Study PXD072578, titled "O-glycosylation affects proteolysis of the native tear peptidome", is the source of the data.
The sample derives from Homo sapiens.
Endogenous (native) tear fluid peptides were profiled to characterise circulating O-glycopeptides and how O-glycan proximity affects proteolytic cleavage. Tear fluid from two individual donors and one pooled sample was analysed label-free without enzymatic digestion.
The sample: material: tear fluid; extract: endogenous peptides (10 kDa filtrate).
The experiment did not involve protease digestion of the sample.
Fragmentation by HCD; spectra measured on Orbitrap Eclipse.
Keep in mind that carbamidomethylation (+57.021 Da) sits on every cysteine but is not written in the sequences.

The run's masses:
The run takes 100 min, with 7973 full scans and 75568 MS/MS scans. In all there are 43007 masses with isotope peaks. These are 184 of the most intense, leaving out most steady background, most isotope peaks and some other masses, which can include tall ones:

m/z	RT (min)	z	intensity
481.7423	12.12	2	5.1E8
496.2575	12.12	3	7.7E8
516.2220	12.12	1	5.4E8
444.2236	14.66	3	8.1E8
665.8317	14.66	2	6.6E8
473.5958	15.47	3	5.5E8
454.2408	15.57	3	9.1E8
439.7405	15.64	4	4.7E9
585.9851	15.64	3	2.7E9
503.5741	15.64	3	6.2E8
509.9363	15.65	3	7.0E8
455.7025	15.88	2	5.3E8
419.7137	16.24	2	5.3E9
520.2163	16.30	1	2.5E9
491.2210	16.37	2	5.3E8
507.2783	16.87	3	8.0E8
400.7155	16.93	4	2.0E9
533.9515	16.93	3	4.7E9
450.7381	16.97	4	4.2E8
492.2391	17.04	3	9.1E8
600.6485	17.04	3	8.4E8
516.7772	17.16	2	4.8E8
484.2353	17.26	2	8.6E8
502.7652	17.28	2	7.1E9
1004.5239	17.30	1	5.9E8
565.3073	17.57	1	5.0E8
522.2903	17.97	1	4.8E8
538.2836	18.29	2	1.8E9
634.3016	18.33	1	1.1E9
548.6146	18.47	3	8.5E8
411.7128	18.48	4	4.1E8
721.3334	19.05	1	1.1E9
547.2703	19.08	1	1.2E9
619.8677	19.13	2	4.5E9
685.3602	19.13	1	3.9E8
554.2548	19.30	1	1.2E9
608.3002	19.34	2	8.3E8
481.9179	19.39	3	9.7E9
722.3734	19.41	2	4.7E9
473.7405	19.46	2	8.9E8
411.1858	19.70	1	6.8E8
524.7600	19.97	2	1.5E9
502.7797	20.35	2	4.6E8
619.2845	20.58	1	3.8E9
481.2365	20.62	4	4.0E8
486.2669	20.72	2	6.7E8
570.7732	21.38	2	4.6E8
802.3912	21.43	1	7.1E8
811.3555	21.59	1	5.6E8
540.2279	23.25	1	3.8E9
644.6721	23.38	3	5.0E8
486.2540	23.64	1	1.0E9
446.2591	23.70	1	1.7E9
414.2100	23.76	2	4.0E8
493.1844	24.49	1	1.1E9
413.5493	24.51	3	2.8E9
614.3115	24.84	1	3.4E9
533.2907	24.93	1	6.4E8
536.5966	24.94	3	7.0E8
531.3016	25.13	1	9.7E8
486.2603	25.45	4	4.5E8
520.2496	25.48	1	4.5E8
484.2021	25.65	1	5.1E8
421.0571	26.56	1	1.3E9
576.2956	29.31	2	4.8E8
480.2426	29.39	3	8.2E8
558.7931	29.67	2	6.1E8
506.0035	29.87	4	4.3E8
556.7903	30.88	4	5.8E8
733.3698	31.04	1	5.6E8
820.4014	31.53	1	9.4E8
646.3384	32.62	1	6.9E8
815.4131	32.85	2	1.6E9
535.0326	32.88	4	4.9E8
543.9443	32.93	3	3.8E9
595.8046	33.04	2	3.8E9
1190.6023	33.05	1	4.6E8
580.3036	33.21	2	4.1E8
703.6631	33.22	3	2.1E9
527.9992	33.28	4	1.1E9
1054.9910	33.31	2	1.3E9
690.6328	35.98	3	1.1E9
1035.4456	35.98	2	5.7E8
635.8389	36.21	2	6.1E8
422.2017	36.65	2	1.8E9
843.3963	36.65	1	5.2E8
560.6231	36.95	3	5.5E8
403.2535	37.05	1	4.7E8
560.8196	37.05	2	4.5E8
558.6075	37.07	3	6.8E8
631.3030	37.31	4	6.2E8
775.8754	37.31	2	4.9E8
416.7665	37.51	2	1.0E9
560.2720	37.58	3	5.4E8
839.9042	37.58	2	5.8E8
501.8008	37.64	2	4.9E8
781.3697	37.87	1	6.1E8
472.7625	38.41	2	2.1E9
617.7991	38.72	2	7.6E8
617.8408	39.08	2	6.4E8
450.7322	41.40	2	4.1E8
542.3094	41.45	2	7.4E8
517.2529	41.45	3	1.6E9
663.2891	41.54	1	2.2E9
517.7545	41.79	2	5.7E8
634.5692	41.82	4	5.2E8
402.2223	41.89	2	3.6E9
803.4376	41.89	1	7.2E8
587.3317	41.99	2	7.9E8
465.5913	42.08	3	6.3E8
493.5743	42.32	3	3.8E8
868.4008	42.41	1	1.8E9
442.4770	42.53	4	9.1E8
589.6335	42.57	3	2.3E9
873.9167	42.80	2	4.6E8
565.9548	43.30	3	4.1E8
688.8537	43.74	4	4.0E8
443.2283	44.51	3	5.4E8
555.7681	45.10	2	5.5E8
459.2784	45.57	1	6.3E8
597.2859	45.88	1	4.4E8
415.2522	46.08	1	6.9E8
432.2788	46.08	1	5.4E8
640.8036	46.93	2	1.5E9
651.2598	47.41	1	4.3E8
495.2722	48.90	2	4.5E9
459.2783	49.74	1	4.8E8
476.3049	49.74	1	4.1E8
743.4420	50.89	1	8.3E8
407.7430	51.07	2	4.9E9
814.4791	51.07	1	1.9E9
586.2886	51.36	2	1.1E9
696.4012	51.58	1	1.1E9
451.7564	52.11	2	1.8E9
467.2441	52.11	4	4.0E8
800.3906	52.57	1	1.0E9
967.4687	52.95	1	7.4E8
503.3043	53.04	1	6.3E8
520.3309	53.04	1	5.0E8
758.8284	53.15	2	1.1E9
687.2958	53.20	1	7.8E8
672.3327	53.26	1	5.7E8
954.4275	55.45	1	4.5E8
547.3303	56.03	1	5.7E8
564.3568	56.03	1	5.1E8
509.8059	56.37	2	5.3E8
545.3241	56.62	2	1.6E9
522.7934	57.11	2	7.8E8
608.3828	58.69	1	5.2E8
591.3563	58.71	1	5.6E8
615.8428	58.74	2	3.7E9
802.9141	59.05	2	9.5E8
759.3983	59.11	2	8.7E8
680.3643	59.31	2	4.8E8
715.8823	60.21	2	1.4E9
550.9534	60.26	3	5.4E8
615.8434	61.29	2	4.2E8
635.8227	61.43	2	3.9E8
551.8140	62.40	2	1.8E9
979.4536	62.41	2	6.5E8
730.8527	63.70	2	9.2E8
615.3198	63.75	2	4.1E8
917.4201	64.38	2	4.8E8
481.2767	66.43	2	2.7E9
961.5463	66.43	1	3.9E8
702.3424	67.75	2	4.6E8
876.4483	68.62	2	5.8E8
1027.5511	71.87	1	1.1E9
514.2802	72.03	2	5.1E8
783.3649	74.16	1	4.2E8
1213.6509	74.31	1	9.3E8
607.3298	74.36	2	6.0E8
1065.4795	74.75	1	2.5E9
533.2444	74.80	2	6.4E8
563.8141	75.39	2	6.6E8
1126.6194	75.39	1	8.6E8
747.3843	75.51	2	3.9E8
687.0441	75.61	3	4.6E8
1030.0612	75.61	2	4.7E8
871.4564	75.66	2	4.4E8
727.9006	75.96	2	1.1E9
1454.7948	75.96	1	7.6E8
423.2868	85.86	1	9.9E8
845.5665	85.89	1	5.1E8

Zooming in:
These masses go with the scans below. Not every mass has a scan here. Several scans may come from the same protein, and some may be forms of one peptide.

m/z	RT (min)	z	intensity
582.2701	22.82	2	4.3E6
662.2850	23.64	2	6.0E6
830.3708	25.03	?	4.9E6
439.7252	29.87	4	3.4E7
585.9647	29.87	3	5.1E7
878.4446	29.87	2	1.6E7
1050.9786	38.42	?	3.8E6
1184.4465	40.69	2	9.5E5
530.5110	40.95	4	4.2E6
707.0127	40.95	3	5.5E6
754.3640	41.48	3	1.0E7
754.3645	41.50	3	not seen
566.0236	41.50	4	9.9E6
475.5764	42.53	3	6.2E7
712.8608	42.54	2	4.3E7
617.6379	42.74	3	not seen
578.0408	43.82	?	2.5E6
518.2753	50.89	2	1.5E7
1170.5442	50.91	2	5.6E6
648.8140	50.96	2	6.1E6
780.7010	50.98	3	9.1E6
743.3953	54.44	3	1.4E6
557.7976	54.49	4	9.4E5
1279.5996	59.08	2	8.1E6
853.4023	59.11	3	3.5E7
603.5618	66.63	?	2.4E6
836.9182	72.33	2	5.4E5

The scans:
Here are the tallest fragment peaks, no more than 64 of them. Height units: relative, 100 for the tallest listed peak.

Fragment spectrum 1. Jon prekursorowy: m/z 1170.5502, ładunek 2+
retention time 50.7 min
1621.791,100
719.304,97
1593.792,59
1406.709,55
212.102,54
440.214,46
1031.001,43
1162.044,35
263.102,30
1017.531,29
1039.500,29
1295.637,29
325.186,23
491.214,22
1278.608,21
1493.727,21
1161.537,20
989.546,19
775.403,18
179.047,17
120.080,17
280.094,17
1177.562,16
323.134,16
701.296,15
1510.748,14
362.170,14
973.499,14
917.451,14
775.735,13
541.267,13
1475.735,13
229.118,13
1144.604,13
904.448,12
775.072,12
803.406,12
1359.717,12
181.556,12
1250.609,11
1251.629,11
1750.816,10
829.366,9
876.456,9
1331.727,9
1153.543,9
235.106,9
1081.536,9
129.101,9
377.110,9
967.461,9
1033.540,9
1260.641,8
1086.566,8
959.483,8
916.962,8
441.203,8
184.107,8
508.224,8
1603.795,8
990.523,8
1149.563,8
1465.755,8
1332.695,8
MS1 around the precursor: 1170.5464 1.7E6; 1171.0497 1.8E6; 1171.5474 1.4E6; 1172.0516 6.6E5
Peak assignments: 1621.791 [b14], 719.304 [y6], 1593.792 [a14], 1406.709 [b12], 212.102 [int PN], 440.214 [int PNLD], 1031.001 [b18++], 1162.044 [precursor-NH3++], 263.102 [b2], 1017.531 [b9], 1039.500 [y18++], 325.186 [int PNL], 491.214 [b4], 1278.608 [b11], 1493.727 [b13], 1161.537 [precursor-H2O++], 775.403 [a7], 179.047 [y1], 120.080 [imm F], 280.094 [y2], 1177.562 [b10], 701.296 [y6-H2O], 362.170 [b3], 973.499 [b17++], 1475.735 [b13-H2O], 229.118 [int VE], 904.448 [b8], 803.406 [b7], 1250.609 [a11], 1750.816 [y15], 876.456 [a8], 235.106 [a2], 1081.536 [b19++], 377.110 [y3-H2O], 916.962 [b16++], 184.107 [int PN-CO], 1603.795 [b14-H2O], 1149.563 [a10]
Best match: FDVEVGRTICTKSQPNLDTC
Match confidence: 0.99

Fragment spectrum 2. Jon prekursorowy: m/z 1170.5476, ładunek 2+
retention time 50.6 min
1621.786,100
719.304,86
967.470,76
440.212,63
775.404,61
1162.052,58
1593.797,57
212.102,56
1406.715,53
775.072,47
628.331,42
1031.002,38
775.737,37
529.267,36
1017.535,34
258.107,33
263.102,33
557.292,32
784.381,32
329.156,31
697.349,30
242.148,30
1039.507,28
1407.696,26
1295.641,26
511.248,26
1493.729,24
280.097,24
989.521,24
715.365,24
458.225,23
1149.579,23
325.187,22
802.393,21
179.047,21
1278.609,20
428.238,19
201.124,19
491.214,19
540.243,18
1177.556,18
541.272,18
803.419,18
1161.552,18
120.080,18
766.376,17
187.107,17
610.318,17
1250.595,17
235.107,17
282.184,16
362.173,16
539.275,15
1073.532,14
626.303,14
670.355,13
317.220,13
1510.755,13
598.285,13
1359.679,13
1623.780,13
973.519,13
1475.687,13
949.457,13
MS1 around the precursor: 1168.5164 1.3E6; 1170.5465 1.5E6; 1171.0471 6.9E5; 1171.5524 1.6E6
Same precursor as scan 1 and at about the same time. Shared peaks include that scan's b12, b13, b14, b18++, y1, y2, y6 and y18++.
Peak assignments: 1621.786 [b14], 719.304 [y6], 440.212 [int PNLD], 775.404 [a7], 1162.052 [precursor-NH3++], 1593.797 [a14], 1406.715 [b12], 1031.002 [b18++], 1017.535 [b9], 263.102 [b2], 1039.507 [y18++], 1493.729 [b13], 280.097 [y2], 325.187 [int PNL], 802.393 [b14-H2O++], 179.047 [y1], 1278.609 [b11], 491.214 [b4], 1177.556 [b10], 803.419 [b7], 1161.552 [precursor-H2O++], 120.080 [imm F], 235.107 [a2], 362.173 [b3]
Best match: FDVEVGRTICTKSQPNLDTC
Match confidence: 0.99

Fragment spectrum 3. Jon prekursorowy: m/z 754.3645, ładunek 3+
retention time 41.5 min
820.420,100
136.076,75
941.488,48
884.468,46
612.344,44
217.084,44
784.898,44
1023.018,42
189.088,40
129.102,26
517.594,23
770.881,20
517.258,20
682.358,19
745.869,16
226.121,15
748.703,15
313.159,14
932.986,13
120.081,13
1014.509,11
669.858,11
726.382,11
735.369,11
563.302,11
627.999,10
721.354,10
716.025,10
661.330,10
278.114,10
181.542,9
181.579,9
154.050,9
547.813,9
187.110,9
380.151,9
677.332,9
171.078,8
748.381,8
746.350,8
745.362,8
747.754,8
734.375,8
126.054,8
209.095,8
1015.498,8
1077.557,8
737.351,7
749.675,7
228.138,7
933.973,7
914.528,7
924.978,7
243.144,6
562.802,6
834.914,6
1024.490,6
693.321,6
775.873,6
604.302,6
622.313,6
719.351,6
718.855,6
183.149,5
Peak assignments: 820.420 [y13++], 136.076 [imm Y], 941.488 [y15++], 884.468 [y14++], 612.344 [y9++], 217.084 [b2], 784.898 [y12++], 1023.018 [y16++], 189.088 [a2], 748.703 [precursor-NH3+++], 932.986 [y15-NH3++], 1014.509 [y16-NH3++], 669.858 [y10++], 661.330 [y10-NH3++], 547.813 [y8++], 380.151 [b3], 748.381 [precursor-H2O+++], 734.375 [y11++], 228.138 [y2-H2O], 914.528 [y7-NH3], 693.321 [b6]
Best match: SEYNKATEDEYYRRPLQV
Match confidence: 0.90

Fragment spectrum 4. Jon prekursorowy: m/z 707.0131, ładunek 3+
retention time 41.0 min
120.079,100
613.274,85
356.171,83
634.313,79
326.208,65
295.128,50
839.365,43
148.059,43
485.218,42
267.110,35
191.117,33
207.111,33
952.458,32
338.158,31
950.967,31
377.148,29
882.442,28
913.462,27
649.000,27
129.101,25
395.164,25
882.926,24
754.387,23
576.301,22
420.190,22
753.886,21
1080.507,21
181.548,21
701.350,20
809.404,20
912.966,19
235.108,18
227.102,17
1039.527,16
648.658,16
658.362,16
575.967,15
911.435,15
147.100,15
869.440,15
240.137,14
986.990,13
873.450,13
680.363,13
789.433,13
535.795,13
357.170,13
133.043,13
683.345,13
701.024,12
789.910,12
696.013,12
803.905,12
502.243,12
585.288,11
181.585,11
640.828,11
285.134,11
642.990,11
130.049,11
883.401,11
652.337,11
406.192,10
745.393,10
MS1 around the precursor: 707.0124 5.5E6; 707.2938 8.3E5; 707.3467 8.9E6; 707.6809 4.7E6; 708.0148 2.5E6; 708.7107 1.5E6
Peak assignments: 120.079 [imm F], 613.274 [b5], 356.171 [b3], 634.313 [y15+++], 295.128 [y2], 839.365 [b7], 148.059 [y1], 485.218 [b4], 267.110 [int HE], 191.117 [a2], 207.111 [int SF-CO], 952.458 [b8], 338.158 [b3-H2O], 950.967 [y15++], 882.442 [y14++], 913.462 [b15++ isotope], 754.387 [y12++ isotope], 420.190 [b7++], 753.886 [y12++], 1080.507 [b9], 701.350 [precursor-NH3+++], 809.404 [y13-NH3++], 912.966 [b15++], 235.108 [int SF], 227.102 [int PE], 1039.527 [y8], 911.435 [y7], 869.440 [b14++], 789.433 [b13++], 133.043 [imm C(cam)], 701.024 [precursor-H2O+++], 640.828 [y10++], 285.134 [int FH], 130.049 [y1-H2O]
Best match: AFHEQPELQKKQLCSFE
Match confidence: 0.99

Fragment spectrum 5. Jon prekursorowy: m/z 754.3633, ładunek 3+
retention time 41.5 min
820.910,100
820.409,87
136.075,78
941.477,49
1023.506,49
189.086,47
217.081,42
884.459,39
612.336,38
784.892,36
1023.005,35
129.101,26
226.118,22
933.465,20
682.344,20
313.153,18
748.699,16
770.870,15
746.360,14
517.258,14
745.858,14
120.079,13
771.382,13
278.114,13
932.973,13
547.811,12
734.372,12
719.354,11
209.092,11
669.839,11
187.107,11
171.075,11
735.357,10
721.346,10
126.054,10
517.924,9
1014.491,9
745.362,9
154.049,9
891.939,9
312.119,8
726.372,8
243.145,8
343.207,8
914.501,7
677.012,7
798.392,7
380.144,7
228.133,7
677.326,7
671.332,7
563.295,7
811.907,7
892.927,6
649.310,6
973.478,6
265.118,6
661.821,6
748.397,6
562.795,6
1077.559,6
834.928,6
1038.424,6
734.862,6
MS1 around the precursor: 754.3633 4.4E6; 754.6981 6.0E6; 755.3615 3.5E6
Same precursor as scan 3 and at about the same time. Shared peaks include scan 3's y8++, y9++, y11++, y12++, y13++, y14++, y15++ and y16++.
Peak assignments: 820.910 [y13++ isotope], 820.409 [y13++], 136.075 [imm Y], 941.477 [y15++], 1023.506 [y16++ isotope], 189.086 [a2], 217.081 [b2], 884.459 [y14++], 612.336 [y9++], 784.892 [y12++], 1023.005 [y16++], 682.344 [y16+++], 748.699 [precursor-NH3+++], 278.114 [int YN], 932.973 [y15-NH3++], 547.811 [y8++], 734.372 [y11++], 669.839 [y10++], 1014.491 [y16-NH3++], 243.145 [int NK], 380.144 [b3], 228.133 [y2-H2O], 811.907 [y13-NH3++], 1038.424 [b9]
Best match: SEYNKATEDEYYRRPLQV
Match confidence: 0.99

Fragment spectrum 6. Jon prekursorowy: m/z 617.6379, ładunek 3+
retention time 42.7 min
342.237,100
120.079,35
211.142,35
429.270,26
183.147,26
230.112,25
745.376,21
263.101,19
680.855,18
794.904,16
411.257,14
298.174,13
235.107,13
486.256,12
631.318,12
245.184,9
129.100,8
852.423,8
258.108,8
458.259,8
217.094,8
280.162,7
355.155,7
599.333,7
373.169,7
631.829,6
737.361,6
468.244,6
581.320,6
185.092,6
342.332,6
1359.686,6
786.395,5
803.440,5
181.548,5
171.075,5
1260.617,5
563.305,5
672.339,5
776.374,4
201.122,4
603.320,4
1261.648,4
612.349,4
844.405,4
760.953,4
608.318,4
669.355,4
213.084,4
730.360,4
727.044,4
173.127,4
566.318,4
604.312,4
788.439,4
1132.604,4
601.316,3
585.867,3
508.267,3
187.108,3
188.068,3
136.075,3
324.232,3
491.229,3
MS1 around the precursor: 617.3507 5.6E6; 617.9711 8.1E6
Relative to scan 2, the neutral mass is about 489.19 Da lighter. Recurring here: scan 2's b2. Shifted by that mass, divided by the ion's charge: scan 2's y6 to 230.112 (y2 here), y18++ to 794.904 (y14++ here).
Peak assignments: 120.079 [imm F], 230.112 [y2], 745.376 [y13++], 263.101 [b2], 680.855 [y12++], 794.904 [y14++], 235.107 [a2], 631.318 [y11++], 852.423 [y15++], 786.395 [y14-NH3++], 1260.617 [b11-H2O], 672.339 [y12-NH3++], 1261.648 [y11], 213.084 [y2-NH3]
Best match: FDVEVGRTICTKSQPN
Match confidence: 0.90

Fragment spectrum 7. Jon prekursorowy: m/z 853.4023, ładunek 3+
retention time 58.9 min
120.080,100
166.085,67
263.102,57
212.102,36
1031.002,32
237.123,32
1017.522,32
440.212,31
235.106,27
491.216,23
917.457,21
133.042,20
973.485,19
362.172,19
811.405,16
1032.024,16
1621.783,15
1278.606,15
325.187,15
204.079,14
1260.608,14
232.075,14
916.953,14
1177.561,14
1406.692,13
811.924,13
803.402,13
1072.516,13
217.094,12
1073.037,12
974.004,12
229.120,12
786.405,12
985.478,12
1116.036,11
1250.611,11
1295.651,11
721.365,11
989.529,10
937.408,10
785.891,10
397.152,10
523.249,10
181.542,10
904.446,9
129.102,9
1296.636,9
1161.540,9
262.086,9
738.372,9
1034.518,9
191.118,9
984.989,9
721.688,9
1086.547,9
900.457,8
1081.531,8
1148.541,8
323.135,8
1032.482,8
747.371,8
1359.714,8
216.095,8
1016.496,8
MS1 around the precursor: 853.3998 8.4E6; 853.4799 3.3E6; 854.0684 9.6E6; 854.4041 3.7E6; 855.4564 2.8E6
Against scan 1, the neutral mass is about 218.10 Da heavier. Shared peaks include that scan's b10, b11, b12, b14, b16++, b17++, b18++ and b19++. Moved by the same mass, divided by the ion's charge: scan 1's y1 to 397.152 (y3 here), y6 to 937.408 (y8 here), y18++ to 1148.541 (y20++ here).
Peak assignments: 120.080 [imm F], 166.085 [y1], 263.102 [b2], 212.102 [int PN], 1031.002 [b18++], 237.123 [y2], 1017.522 [b9], 440.212 [int PNLD], 235.106 [a2], 491.216 [b4], 917.457 [b16++ isotope], 133.042 [imm C(cam)], 973.485 [b17++], 362.172 [b3], 811.405 [b14++], 1621.783 [b14], 1278.606 [b11], 325.187 [int PNL], 204.079 [int CA-CO], 1260.608 [b11-H2O], 232.075 [int CA], 916.953 [b16++], 1177.561 [b10], 1406.692 [b12], 803.402 [b7], 1072.516 [b19-H2O++], 1073.037 [b19-NH3++], 1250.611 [a11], 937.408 [y8], 397.152 [y3], 904.446 [b8], 1161.540 [b20++], 262.086 [int CT], 738.372 [b13-H2O++], 1034.518 [y18++], 1081.531 [b19++], 1148.541 [y20++], 747.371 [b13++]
Best match: FDVEVGRTICTKSQPNLDTCAF
Match confidence: 0.99

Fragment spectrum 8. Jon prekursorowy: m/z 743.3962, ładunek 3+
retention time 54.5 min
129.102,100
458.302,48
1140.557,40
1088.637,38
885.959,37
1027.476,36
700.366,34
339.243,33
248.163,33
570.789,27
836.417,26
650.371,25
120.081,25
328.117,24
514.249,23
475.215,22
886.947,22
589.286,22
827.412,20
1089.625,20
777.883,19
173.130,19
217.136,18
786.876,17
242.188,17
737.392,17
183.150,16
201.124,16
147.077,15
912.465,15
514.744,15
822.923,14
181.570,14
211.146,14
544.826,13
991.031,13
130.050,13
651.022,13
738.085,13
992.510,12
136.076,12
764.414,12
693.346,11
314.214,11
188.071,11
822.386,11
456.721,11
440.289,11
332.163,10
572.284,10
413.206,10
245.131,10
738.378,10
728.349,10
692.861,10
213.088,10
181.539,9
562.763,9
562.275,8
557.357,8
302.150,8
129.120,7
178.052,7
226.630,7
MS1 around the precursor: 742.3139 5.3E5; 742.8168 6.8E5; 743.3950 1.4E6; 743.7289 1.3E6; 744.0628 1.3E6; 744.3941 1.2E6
Peak assignments: 458.302 [y4], 1140.557 [b10], 1088.637 [y10], 885.959 [b16++], 1027.476 [b9], 700.366 [b6], 339.243 [int PLK], 248.163 [y2], 570.789 [b10++], 836.417 [b15++], 650.371 [y12-NH3++], 120.081 [imm F], 328.117 [int PDD], 514.249 [b9++], 475.215 [b4], 827.412 [b15-H2O++], 777.883 [b14-H2O++], 173.130 [int TV-CO], 217.136 [int PF-CO], 786.876 [b14++], 242.188 [int LK], 737.392 [precursor-H2O+++], 183.150 [int LP-CO], 201.124 [int TV], 211.146 [int LP], 544.826 [y10++], 991.031 [b18++], 456.721 [b8++], 440.289 [y4-H2O], 332.163 [int PFS], 245.131 [int PF], 213.088 [int PD], 562.275 [b10-NH3++], 557.357 [y5]
Best match: GRTCPKPDDLPFSTVVPLKT
Match confidence: 0.90

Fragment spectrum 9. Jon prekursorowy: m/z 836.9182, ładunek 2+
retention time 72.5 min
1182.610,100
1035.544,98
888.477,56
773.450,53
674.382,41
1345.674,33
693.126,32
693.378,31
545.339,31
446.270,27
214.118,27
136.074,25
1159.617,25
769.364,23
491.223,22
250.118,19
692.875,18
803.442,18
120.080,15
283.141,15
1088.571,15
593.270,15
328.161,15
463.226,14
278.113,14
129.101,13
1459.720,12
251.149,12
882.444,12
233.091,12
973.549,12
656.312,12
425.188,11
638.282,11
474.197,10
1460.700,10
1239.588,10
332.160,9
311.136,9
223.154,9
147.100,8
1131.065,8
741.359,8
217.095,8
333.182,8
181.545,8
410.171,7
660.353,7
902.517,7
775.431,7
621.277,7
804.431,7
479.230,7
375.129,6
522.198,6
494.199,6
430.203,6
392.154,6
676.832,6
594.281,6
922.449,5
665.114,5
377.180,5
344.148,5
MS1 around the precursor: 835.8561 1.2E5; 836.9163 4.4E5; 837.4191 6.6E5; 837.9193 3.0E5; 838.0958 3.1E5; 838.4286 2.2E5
Peak assignments: 1182.610 [y10], 1035.544 [y9], 888.477 [y8], 773.450 [y7], 674.382 [y6], 1345.674 [y11], 545.339 [y5], 446.270 [y4], 214.118 [b3], 136.074 [imm Y], 491.223 [b5], 250.118 [int NY-CO], 120.080 [imm F], 328.161 [b4], 463.226 [a5], 278.113 [int NY], 1459.720 [y12], 474.197 [b5-NH3], 311.136 [b4-NH3], 410.171 [int FFD], 377.180 [int VNY]
Best match: GGVNYFFDVEVGRTI
Match confidence: 0.99
Apparently also in the isolation window: HLSCSALLQDNIADAVACAKRVV, 3+, precursor 837.76. Ions: 251.149 [b2], 769.364 [b7], 882.444 [b8], 902.517 [y8], 1159.617 [y11]

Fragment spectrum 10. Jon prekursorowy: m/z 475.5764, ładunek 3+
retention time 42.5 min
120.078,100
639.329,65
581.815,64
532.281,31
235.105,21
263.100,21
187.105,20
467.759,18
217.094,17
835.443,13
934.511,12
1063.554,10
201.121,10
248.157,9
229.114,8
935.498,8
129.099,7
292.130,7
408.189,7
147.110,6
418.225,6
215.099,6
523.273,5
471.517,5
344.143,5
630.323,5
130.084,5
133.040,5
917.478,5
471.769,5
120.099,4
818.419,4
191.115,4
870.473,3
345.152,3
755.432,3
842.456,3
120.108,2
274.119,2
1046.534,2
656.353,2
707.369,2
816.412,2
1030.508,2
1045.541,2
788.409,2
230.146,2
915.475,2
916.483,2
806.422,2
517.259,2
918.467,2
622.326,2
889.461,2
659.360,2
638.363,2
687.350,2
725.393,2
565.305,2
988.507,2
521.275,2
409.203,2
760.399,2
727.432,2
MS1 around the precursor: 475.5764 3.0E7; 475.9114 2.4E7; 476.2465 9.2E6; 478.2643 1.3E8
Against scan 6, this peptide measures about 426.18 Da lighter. Shared peaks include scan 6's b2. Moved by the same mass, divided by the ion's charge: scan 6's y11++ to 418.225 (y7++ here), y12++ to 467.759 (y8++ here), y13++ to 532.281 (y9++ here), y14++ to 581.815 (y10++ here), y15++ to 639.329 (y11++ here).
Peak assignments: 120.078 [imm F], 639.329 [y11++], 581.815 [y10++], 532.281 [y9++], 235.105 [a2], 263.100 [b2], 467.759 [y8++], 835.443 [y7], 934.511 [y8], 1063.554 [y9], 248.157 [y2], 408.189 [y3], 418.225 [y7++], 523.273 [y9-H2O++], 344.143 [int DVE], 630.323 [y11-H2O++], 917.478 [y8-NH3], 818.419 [y7-NH3], 274.119 [int IC], 1046.534 [y9-NH3], 1045.541 [y9-H2O], 230.146 [y2-H2O], 622.326 [y5], 521.275 [y4]
Best match: FDVEVGRTICTK
Match confidence: 0.99

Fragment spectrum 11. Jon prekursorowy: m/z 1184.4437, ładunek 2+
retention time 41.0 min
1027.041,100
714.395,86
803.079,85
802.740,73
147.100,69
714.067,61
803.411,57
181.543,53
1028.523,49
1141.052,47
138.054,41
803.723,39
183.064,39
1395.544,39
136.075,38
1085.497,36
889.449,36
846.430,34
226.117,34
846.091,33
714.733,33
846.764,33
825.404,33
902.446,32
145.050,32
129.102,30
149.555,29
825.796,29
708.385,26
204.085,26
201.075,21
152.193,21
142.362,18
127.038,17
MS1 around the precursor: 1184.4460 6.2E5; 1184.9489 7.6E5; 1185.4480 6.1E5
Peak assignments: -
Best match: unassigned

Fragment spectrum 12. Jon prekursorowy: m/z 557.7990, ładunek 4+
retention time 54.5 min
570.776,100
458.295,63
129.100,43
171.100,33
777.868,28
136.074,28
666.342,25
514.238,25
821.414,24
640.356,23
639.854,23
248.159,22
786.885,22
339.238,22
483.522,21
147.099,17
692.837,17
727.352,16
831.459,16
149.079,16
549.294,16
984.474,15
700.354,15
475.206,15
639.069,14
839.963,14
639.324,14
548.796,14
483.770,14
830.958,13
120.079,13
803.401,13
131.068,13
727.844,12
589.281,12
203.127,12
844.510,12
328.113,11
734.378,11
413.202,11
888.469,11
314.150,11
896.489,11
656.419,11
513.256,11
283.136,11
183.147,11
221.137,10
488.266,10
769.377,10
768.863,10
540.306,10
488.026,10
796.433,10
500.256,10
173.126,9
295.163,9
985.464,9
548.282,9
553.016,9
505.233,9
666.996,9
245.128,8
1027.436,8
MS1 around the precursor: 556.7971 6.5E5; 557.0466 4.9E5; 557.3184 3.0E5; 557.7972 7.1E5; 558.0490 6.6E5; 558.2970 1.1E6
Same neutral mass as scan 8, in a different charge state and at about the same time. The peaks in common include scan 8's b4, b6, b9++, b10++, b14++, y2 and y4.
Peak assignments: 570.776 [b10++], 458.295 [y4], 777.868 [b14-H2O++], 666.342 [int PKPDDL], 514.238 [b9++], 248.159 [y2], 786.885 [b14++], 339.238 [int PLK], 692.837 [b12++], 727.352 [b13-H2O++], 700.354 [b6], 475.206 [b4], 120.079 [imm F], 727.844 [b13-NH3++], 844.510 [y8], 328.113 [int PDD], 413.202 [b11+++], 221.137 [y4-NH3++], 505.233 [b9-H2O++]
Best match: GRTCPKPDDLPFSTVVPLKT
Match confidence: 0.90

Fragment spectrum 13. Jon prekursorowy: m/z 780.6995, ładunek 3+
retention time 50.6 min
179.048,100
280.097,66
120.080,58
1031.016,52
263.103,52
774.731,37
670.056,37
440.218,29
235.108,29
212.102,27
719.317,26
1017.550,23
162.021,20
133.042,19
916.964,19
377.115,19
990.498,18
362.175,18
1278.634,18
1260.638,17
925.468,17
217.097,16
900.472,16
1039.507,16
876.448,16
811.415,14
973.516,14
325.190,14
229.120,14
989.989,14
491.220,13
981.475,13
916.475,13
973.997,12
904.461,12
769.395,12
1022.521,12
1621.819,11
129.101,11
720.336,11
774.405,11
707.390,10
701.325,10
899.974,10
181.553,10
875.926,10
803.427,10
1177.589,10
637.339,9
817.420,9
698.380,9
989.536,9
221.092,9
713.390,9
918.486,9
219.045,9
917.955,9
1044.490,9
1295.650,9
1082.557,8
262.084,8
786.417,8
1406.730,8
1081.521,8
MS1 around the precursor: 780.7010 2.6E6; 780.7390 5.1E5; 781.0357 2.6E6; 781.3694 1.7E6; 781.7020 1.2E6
Same neutral mass as scan 2, in a different charge state and at about the same time. Shared peaks include scan 2's b11, b12, b14, b18++, y1, y2, y6 and y18++.
Peak assignments: 179.048 [y1], 280.097 [y2], 120.080 [imm F], 1031.016 [b18++], 263.103 [b2], 440.218 [int PNLD], 235.108 [a2], 719.317 [y6], 1017.550 [b9], 916.964 [b16++], 377.115 [y3-H2O], 990.498 [y17++ isotope], 362.175 [b3], 1278.634 [b11], 1260.638 [b11-H2O], 925.468 [y16++], 1039.507 [y18++], 811.415 [b14++], 973.516 [b17++], 325.190 [int PNL], 229.120 [int VE], 989.989 [y17++], 491.220 [b4], 981.475 [y17-NH3++], 904.461 [b8], 1022.521 [b18-NH3++], 1621.819 [b14], 875.926 [y15++], 803.427 [b7], 1177.589 [b10], 1044.490 [y9-H2O], 262.084 [y2-H2O], 1406.730 [b12]
Best match: FDVEVGRTICTKSQPNLDTC
Match confidence: 0.99

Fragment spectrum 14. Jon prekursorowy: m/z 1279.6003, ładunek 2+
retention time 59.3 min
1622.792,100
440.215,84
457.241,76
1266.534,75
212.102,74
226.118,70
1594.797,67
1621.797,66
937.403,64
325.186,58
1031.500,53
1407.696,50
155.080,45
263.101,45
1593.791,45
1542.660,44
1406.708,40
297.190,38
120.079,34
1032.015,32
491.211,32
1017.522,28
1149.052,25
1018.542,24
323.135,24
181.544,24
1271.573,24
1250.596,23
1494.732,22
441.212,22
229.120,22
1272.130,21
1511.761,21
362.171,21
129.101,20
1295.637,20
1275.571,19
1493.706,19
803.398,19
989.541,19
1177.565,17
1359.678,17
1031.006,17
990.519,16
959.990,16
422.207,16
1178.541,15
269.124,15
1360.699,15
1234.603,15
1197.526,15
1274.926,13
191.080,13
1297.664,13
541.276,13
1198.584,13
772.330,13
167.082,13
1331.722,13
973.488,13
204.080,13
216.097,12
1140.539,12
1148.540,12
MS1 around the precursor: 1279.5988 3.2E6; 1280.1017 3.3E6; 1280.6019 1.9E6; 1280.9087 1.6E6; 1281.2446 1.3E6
The same neutral mass as scan 7, at another charge and at about the same time. Shared peaks include scan 7's b9, b10, b12, b14, b17++, b18++, y8 and y20++.
Peak assignments: 1622.792 [b14 isotope], 440.215 [int PNLD], 1594.797 [a14 isotope], 1621.797 [b14], 937.403 [y8], 325.186 [int PNL], 263.101 [b2], 1593.791 [a14], 1406.708 [b12], 120.079 [imm F], 491.211 [b4], 1017.522 [b9], 1149.052 [y20++ isotope], 362.171 [b3], 1493.706 [b13], 803.398 [b7], 989.541 [a9], 1177.565 [b10], 1031.006 [b18++], 973.488 [b17++], 1148.540 [y20++]
Best match: FDVEVGRTICTKSQPNLDTCAF
Match confidence: 0.90

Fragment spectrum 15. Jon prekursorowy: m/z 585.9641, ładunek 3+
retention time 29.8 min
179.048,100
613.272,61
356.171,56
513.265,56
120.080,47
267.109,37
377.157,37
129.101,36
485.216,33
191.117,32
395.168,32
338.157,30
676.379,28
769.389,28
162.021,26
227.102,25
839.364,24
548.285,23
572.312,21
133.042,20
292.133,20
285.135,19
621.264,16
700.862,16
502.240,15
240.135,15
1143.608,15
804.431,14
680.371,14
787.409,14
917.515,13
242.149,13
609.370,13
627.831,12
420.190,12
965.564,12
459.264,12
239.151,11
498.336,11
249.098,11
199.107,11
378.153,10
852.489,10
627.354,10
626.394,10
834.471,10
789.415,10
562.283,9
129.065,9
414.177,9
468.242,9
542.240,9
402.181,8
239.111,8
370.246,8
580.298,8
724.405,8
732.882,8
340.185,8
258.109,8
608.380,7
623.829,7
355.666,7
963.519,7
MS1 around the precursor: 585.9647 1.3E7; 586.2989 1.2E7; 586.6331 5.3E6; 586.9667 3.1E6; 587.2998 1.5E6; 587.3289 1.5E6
Compared with scan 4, this peptide measures about 363.15 Da lighter. Shared peaks include that scan's b3, b4, b5, b7 and b13++. Moved by the same mass, divided by the ion's charge: that scan's y7 to 548.285 (y4 here), y8 to 676.379 (y5 here), y10++ to 459.264 (y7++ here), y12++ to 572.312 (y9++ here), y14++ to 700.862 (y11++ here).
Peak assignments: 179.048 [y1], 613.272 [b5], 356.171 [b3], 513.265 [y12+++], 120.080 [imm F], 267.109 [int HE], 377.157 [int HEQ-H2O], 485.216 [b4], 191.117 [a2], 395.168 [int HEQ], 338.157 [b3-H2O], 676.379 [y5], 769.389 [y12++], 227.102 [int PE], 839.364 [b7], 548.285 [y4], 572.312 [y9++], 133.042 [imm C(cam)], 292.133 [y2], 285.135 [int FH], 700.862 [y11++], 1143.608 [y9], 804.431 [y6], 787.409 [y6-NH3], 917.515 [y7], 242.149 [int LQ], 627.831 [y10-NH3++], 420.190 [y3], 459.264 [y7++], 498.336 [int LQKK], 249.098 [int HE-H2O], 199.107 [int PE-CO], 789.415 [b13++], 562.283 [y13+++], 414.177 [int FHE], 468.242 [int QPEL], 402.181 [y3-H2O], 239.111 [int HE-CO], 370.246 [int LQK], 732.882 [b12++], 340.185 [int PEL], 258.109 [int EQ], 355.666 [b6++]
Best match: AFHEQPELQKKQLC
Match confidence: 0.99

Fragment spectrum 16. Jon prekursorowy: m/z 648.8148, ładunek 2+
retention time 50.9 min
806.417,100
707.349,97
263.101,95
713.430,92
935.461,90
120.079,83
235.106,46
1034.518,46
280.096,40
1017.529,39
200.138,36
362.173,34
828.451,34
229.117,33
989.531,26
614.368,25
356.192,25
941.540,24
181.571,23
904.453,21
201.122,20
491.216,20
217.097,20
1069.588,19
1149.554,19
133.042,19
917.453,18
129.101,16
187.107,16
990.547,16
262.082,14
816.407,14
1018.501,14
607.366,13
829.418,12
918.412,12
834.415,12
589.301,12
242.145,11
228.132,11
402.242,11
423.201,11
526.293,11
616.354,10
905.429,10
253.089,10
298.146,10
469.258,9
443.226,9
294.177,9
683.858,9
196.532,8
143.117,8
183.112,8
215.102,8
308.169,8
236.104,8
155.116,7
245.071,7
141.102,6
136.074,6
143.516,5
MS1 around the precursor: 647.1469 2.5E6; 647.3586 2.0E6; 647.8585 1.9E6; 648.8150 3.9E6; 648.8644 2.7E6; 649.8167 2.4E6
Compared with scan 10, the neutral mass is about 128.09 Da lighter. Shared peaks include scan 10's b2. Moved by the same mass: scan 10's y3 to 280.096 (y2 here), y7 to 707.349 (y6 here), y8 to 806.417 (y7 here), y9 to 935.461 (y8 here).
Peak assignments: 806.417 [y7], 707.349 [y6], 263.101 [b2], 935.461 [y8], 120.079 [imm F], 235.106 [a2], 1034.518 [y9], 280.096 [y2], 1017.529 [b9], 362.173 [b3], 229.117 [int VE], 904.453 [b8], 201.122 [int VE-CO], 491.216 [b4], 1149.554 [y10], 133.042 [imm C(cam)], 917.453 [y8-H2O], 187.107 [int DV-CO], 262.082 [y2-H2O], 215.102 [int DV]
Best match: FDVEVGRTICT
Match confidence: 0.99

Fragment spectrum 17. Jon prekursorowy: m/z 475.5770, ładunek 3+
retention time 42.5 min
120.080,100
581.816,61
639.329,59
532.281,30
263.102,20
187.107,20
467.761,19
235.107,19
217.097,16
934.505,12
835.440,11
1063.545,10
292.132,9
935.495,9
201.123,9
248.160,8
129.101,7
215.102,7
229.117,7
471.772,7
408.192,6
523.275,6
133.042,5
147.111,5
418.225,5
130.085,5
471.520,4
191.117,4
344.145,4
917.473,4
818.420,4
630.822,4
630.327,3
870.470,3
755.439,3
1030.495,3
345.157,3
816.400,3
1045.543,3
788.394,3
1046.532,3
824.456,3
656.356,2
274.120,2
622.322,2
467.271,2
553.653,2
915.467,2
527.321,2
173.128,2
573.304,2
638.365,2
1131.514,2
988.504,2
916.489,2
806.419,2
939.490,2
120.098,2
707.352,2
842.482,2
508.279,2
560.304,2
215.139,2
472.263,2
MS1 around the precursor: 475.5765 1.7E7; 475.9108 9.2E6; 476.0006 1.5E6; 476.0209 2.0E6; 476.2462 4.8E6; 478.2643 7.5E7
Same precursor as scan 10 and at about the same time. Shared peaks include that scan's y7, y7++, y8, y8++, y9, y9++, y10++ and y11++.
Peak assignments: 120.080 [imm F], 581.816 [y10++], 639.329 [y11++], 532.281 [y9++], 263.102 [b2], 187.107 [int DV-CO], 467.761 [y8++], 235.107 [a2], 934.505 [y8], 835.440 [y7], 1063.545 [y9], 201.123 [int VE-CO], 248.160 [y2], 129.101 [y1-H2O], 215.102 [int DV], 229.117 [int VE], 408.192 [y3], 523.275 [y9-H2O++], 133.042 [imm C(cam)], 147.111 [y1], 418.225 [y7++], 130.085 [y1-NH3], 344.145 [int DVE], 818.420 [y7-NH3], 630.822 [y11-NH3++], 630.327 [y11-H2O++], 1045.543 [y9-H2O], 1046.532 [y9-NH3], 274.120 [int IC], 622.322 [y5], 573.304 [y10-NH3++], 215.139 [int TI]
Best match: FDVEVGRTICTK
Match confidence: 0.99

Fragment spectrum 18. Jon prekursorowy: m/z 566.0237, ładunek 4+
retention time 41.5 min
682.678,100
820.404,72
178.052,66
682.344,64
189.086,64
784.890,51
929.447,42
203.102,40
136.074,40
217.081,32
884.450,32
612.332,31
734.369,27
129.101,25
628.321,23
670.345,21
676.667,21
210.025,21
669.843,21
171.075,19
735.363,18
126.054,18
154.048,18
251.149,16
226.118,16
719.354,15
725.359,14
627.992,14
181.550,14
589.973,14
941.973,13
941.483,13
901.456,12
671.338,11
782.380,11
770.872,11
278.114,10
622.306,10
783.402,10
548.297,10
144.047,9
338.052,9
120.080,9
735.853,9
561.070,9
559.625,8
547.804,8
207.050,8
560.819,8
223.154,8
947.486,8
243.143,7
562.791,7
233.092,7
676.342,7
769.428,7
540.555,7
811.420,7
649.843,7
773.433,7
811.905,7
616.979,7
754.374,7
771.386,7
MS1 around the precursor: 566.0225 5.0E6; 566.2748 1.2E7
Same neutral mass as scan 5, at another charge and at about the same time. Shared peaks include scan 5's y9++, y10++, y11++, y12++, y13++, y14++, y15++ and y16+++.
Peak assignments: 682.678 [y16+++ isotope], 820.404 [y13++], 682.344 [y16+++], 189.086 [a2], 784.890 [y12++], 136.074 [imm Y], 217.081 [b2], 884.450 [y14++], 612.332 [y9++], 734.369 [y11++], 628.321 [y15+++ isotope], 670.345 [y10++ isotope], 669.843 [y10++], 725.359 [y17+++], 627.992 [y15+++], 589.973 [y14+++], 941.483 [y15++], 547.804 [y8++], 811.905 [y13-NH3++]
Best match: SEYNKATEDEYYRRPLQV
Match confidence: 0.99

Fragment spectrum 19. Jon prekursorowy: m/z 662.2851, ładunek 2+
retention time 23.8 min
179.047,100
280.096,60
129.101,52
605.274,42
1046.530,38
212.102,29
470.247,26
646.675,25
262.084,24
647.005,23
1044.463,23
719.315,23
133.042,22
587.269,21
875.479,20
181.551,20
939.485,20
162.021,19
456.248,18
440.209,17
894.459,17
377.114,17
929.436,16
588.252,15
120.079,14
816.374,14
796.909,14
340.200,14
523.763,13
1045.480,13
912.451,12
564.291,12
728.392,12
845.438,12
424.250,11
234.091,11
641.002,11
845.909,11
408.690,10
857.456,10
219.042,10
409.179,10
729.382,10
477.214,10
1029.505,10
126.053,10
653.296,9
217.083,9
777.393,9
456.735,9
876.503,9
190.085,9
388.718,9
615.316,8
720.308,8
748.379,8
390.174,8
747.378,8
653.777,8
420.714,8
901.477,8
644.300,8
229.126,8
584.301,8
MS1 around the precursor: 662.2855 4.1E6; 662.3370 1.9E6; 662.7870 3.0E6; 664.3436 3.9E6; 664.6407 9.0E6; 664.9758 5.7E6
Relative to scan 13, this peptide measures about 1016.52 Da lighter. Shared peaks include that scan's y1, y2 and y6.
Peak assignments: 179.047 [y1], 280.096 [y2], 605.274 [b5], 212.102 [int PN], 262.084 [b2], 1044.463 [b9], 719.315 [y6], 133.042 [a1], 587.269 [b5-H2O], 377.114 [y3-H2O], 929.436 [b8], 588.252 [b5-NH3], 816.374 [b7], 1045.480 [y9-NH3], 234.091 [a2], 408.690 [b7++], 477.214 [b4], 217.083 [int DT], 390.174 [b3], 653.777 [precursor-NH3++]
Best match: CTKSQPNLDTC
Match confidence: 0.99

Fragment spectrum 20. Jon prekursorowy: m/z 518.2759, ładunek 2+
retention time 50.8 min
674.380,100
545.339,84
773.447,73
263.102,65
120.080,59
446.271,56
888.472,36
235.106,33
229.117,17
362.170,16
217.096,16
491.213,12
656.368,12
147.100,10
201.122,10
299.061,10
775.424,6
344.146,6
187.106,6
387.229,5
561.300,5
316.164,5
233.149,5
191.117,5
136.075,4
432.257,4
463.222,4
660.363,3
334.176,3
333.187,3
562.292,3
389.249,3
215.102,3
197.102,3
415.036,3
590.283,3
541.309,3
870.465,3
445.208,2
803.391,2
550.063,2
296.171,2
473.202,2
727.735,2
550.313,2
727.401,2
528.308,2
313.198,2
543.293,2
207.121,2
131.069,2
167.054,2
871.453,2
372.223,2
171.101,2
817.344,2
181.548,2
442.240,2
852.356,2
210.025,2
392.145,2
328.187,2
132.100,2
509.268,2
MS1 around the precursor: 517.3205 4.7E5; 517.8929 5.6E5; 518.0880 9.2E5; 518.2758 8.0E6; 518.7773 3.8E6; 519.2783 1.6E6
Compared with scan 16, this peptide measures about 261.08 Da lighter. Recurring here: scan 16's b2, b3 and b4. Moved by the same mass: that scan's y6 to 446.271 (y4 here), y7 to 545.339 (y5 here), y8 to 674.380 (y6 here), y9 to 773.447 (y7 here), y10 to 888.472 (y8 here).
Peak assignments: 674.380 [y6], 545.339 [y5], 773.447 [y7], 263.102 [b2], 120.080 [imm F], 446.271 [y4], 888.472 [y8], 235.106 [a2], 229.117 [int VE], 362.170 [b3], 491.213 [b4], 656.368 [y6-H2O], 201.122 [int VE-CO], 344.146 [int DVE], 187.106 [int DV-CO], 387.229 [y7++], 233.149 [y2], 334.176 [a3], 389.249 [y3], 215.102 [int DV], 590.283 [b5], 870.465 [y8-H2O], 473.202 [b4-H2O], 528.308 [y5-NH3], 313.198 [int VGR], 871.453 [y8-NH3], 372.223 [y3-NH3], 442.240 [int EVGR], 328.187 [int VEV], 132.100 [y1], 509.268 [precursor-H2O++]
Best match: FDVEVGRTI
Match confidence: 0.99

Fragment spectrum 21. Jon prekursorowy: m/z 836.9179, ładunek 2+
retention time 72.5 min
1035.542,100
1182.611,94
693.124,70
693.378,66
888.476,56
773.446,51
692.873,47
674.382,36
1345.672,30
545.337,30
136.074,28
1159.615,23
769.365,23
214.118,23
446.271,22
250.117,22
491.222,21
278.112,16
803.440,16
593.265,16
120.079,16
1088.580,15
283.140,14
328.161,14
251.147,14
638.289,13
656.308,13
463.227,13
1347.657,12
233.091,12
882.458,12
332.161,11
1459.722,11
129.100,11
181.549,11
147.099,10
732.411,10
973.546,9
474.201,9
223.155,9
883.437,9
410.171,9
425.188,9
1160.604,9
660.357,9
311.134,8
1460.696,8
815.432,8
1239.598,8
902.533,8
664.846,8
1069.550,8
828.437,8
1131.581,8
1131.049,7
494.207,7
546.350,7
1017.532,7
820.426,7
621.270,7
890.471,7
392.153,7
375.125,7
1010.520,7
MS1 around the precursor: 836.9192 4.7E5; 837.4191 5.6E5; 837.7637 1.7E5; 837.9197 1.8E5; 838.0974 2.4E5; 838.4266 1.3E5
The same precursor as scan 9 and at about the same time. The peaks in common include that scan's y5, y6, y7, y8, y9, y10, y11 and y12.
Peak assignments: 1035.542 [y9], 1182.611 [y10], 888.476 [y8], 773.446 [y7], 674.382 [y6], 1345.672 [y11], 545.337 [y5], 136.074 [imm Y], 214.118 [b3], 446.271 [y4], 250.117 [int NY-CO], 491.222 [b5], 278.112 [int NY], 120.079 [imm F], 328.161 [b4], 638.289 [b6], 463.227 [a5], 1459.722 [y12], 474.201 [b5-NH3], 410.171 [int FFD], 311.134 [b4-NH3], 1017.532 [y9-H2O], 621.270 [b6-NH3]
Best match: GGVNYFFDVEVGRTI
Match confidence: 0.99
Apparently also in the isolation window: HLSCSALLQDNIADAVACAKRVV, 3+, precursor 837.76. Ions: 251.147 [b2], 732.411 [y6], 769.365 [b7], 1088.580 [y10], 1159.615 [y11]

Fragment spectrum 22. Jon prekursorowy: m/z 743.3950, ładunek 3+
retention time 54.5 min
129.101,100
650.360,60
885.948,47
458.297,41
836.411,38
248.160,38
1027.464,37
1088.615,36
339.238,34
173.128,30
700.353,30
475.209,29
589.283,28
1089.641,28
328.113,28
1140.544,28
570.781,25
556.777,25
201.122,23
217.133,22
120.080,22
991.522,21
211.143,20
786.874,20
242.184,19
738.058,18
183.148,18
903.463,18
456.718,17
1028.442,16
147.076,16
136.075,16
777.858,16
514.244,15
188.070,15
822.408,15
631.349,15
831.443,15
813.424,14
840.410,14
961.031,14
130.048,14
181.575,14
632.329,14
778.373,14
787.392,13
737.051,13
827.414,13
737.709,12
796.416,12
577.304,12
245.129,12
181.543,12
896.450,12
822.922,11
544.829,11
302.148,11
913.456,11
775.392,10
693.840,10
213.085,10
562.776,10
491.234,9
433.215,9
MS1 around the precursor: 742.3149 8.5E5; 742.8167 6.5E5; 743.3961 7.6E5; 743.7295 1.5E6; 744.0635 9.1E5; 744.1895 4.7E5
The same precursor as scan 8 and at about the same time. Recurring here: that scan's b10++, b14++, b15++, b16++, y2, y4, y10 and y10++.
Peak assignments: 650.360 [y12-NH3++], 885.948 [b16++], 458.297 [y4], 836.411 [b15++], 248.160 [y2], 1027.464 [b9], 1088.615 [y10], 339.238 [int PLK], 173.128 [int TV-CO], 700.353 [b6], 475.209 [b4], 328.113 [int PDD], 1140.544 [b10], 570.781 [b10++], 201.122 [int TV], 217.133 [int PF-CO], 120.080 [imm F], 211.143 [int LP], 786.874 [b14++], 242.184 [int LK], 183.148 [int LP-CO], 456.718 [b8++], 777.858 [b14-H2O++], 514.244 [b9++], 631.349 [int PFSTVV], 778.373 [b14-NH3++], 827.414 [b15-H2O++], 737.709 [precursor-NH3+++], 245.129 [int PF], 544.829 [y10++], 213.085 [int PD]
Best match: GRTCPKPDDLPFSTVVPLKT
Match confidence: 0.90

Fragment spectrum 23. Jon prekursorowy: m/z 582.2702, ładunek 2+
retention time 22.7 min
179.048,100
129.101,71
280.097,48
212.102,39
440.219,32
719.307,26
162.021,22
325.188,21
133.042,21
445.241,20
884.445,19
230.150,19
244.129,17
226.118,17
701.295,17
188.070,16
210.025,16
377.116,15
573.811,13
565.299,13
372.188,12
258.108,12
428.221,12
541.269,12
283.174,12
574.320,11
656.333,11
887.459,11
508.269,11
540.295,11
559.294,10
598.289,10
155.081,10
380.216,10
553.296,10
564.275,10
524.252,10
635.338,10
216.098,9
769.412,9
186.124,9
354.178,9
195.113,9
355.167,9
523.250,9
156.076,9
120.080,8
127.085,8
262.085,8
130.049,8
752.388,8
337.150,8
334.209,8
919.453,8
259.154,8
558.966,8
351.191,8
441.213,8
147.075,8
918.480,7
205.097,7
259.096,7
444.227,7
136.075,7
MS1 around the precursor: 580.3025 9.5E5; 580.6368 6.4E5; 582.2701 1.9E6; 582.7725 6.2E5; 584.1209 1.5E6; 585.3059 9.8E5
Relative to scan 19, the neutral mass is about 160.03 Da lighter. The peaks in common include scan 19's y1, y2 and y6. Moved by the same mass: that scan's b3 to 230.150 (b2 here), b5 to 445.241 (b4 here), b7 to 656.333 (b6 here), b8 to 769.412 (b7 here), b9 to 884.445 (b8 here).
Peak assignments: 179.048 [y1], 280.097 [y2], 719.307 [y6], 325.188 [int PNL], 133.042 [imm C(cam)], 445.241 [b4], 884.445 [b8], 230.150 [b2], 701.295 [y6-H2O], 377.116 [y3-H2O], 428.221 [b4-NH3], 656.333 [b6], 769.412 [b7], 262.085 [y2-H2O], 752.388 [b7-NH3]
Best match: TKSQPNLDTC
Match confidence: 0.99

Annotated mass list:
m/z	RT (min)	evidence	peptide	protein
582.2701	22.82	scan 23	TKSQPNLDTC	CST4 (or a close relative)
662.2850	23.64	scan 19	CTKSQPNLDTC	CST4 (or a close relative)
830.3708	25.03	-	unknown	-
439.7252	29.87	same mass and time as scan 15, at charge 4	AFHEQPELQKKQLC	CST4 (or a close relative)
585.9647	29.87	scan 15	AFHEQPELQKKQLC	CST4 (or a close relative)
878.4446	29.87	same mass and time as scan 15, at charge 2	AFHEQPELQKKQLC	CST4 (or a close relative)
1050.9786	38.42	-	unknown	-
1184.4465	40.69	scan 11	unknown	-
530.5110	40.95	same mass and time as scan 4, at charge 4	AFHEQPELQKKQLCSFE	CST4 (or a close relative)
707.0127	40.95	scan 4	AFHEQPELQKKQLCSFE	CST4 (or a close relative)
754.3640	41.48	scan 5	SEYNKATEDEYYRRPLQV	CST4
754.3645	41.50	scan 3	SEYNKATEDEYYRRPLQV	CST4
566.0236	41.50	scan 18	SEYNKATEDEYYRRPLQV	CST4
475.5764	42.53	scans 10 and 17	FDVEVGRTICTK	CST4 (or a close relative)
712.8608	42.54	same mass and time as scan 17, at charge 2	FDVEVGRTICTK	CST4 (or a close relative)
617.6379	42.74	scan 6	FDVEVGRTICTKSQPN	CST4 (or a close relative)
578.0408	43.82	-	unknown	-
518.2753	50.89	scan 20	FDVEVGRTI	CST4 (or a close relative)
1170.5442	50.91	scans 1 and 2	FDVEVGRTICTKSQPNLDTC	CST4 (or a close relative)
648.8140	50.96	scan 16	FDVEVGRTICT	CST4 (or a close relative)
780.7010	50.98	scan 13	FDVEVGRTICTKSQPNLDTC	CST4 (or a close relative)
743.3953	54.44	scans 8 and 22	GRTCPKPDDLPFSTVVPLKT	APOH
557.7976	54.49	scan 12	GRTCPKPDDLPFSTVVPLKT	APOH
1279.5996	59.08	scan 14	FDVEVGRTICTKSQPNLDTCAF	CST4 (or a close relative)
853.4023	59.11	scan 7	FDVEVGRTICTKSQPNLDTCAF	CST4 (or a close relative)
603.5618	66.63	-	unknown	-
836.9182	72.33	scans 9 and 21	GGVNYFFDVEVGRTI	CST4 (or a close relative)

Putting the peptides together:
- Scans 1, 2, 3, 4, 5, 6, 7, 9, 10, 13, 14, 15, 16, 17, 18, 19, 20, 21 and 23: 12 peptides of Cystatin-S (CST4, P01036). These scans cover residues 53-70 and 79-121 of its 141 residues. 11 of the peptides could also come from a close relative.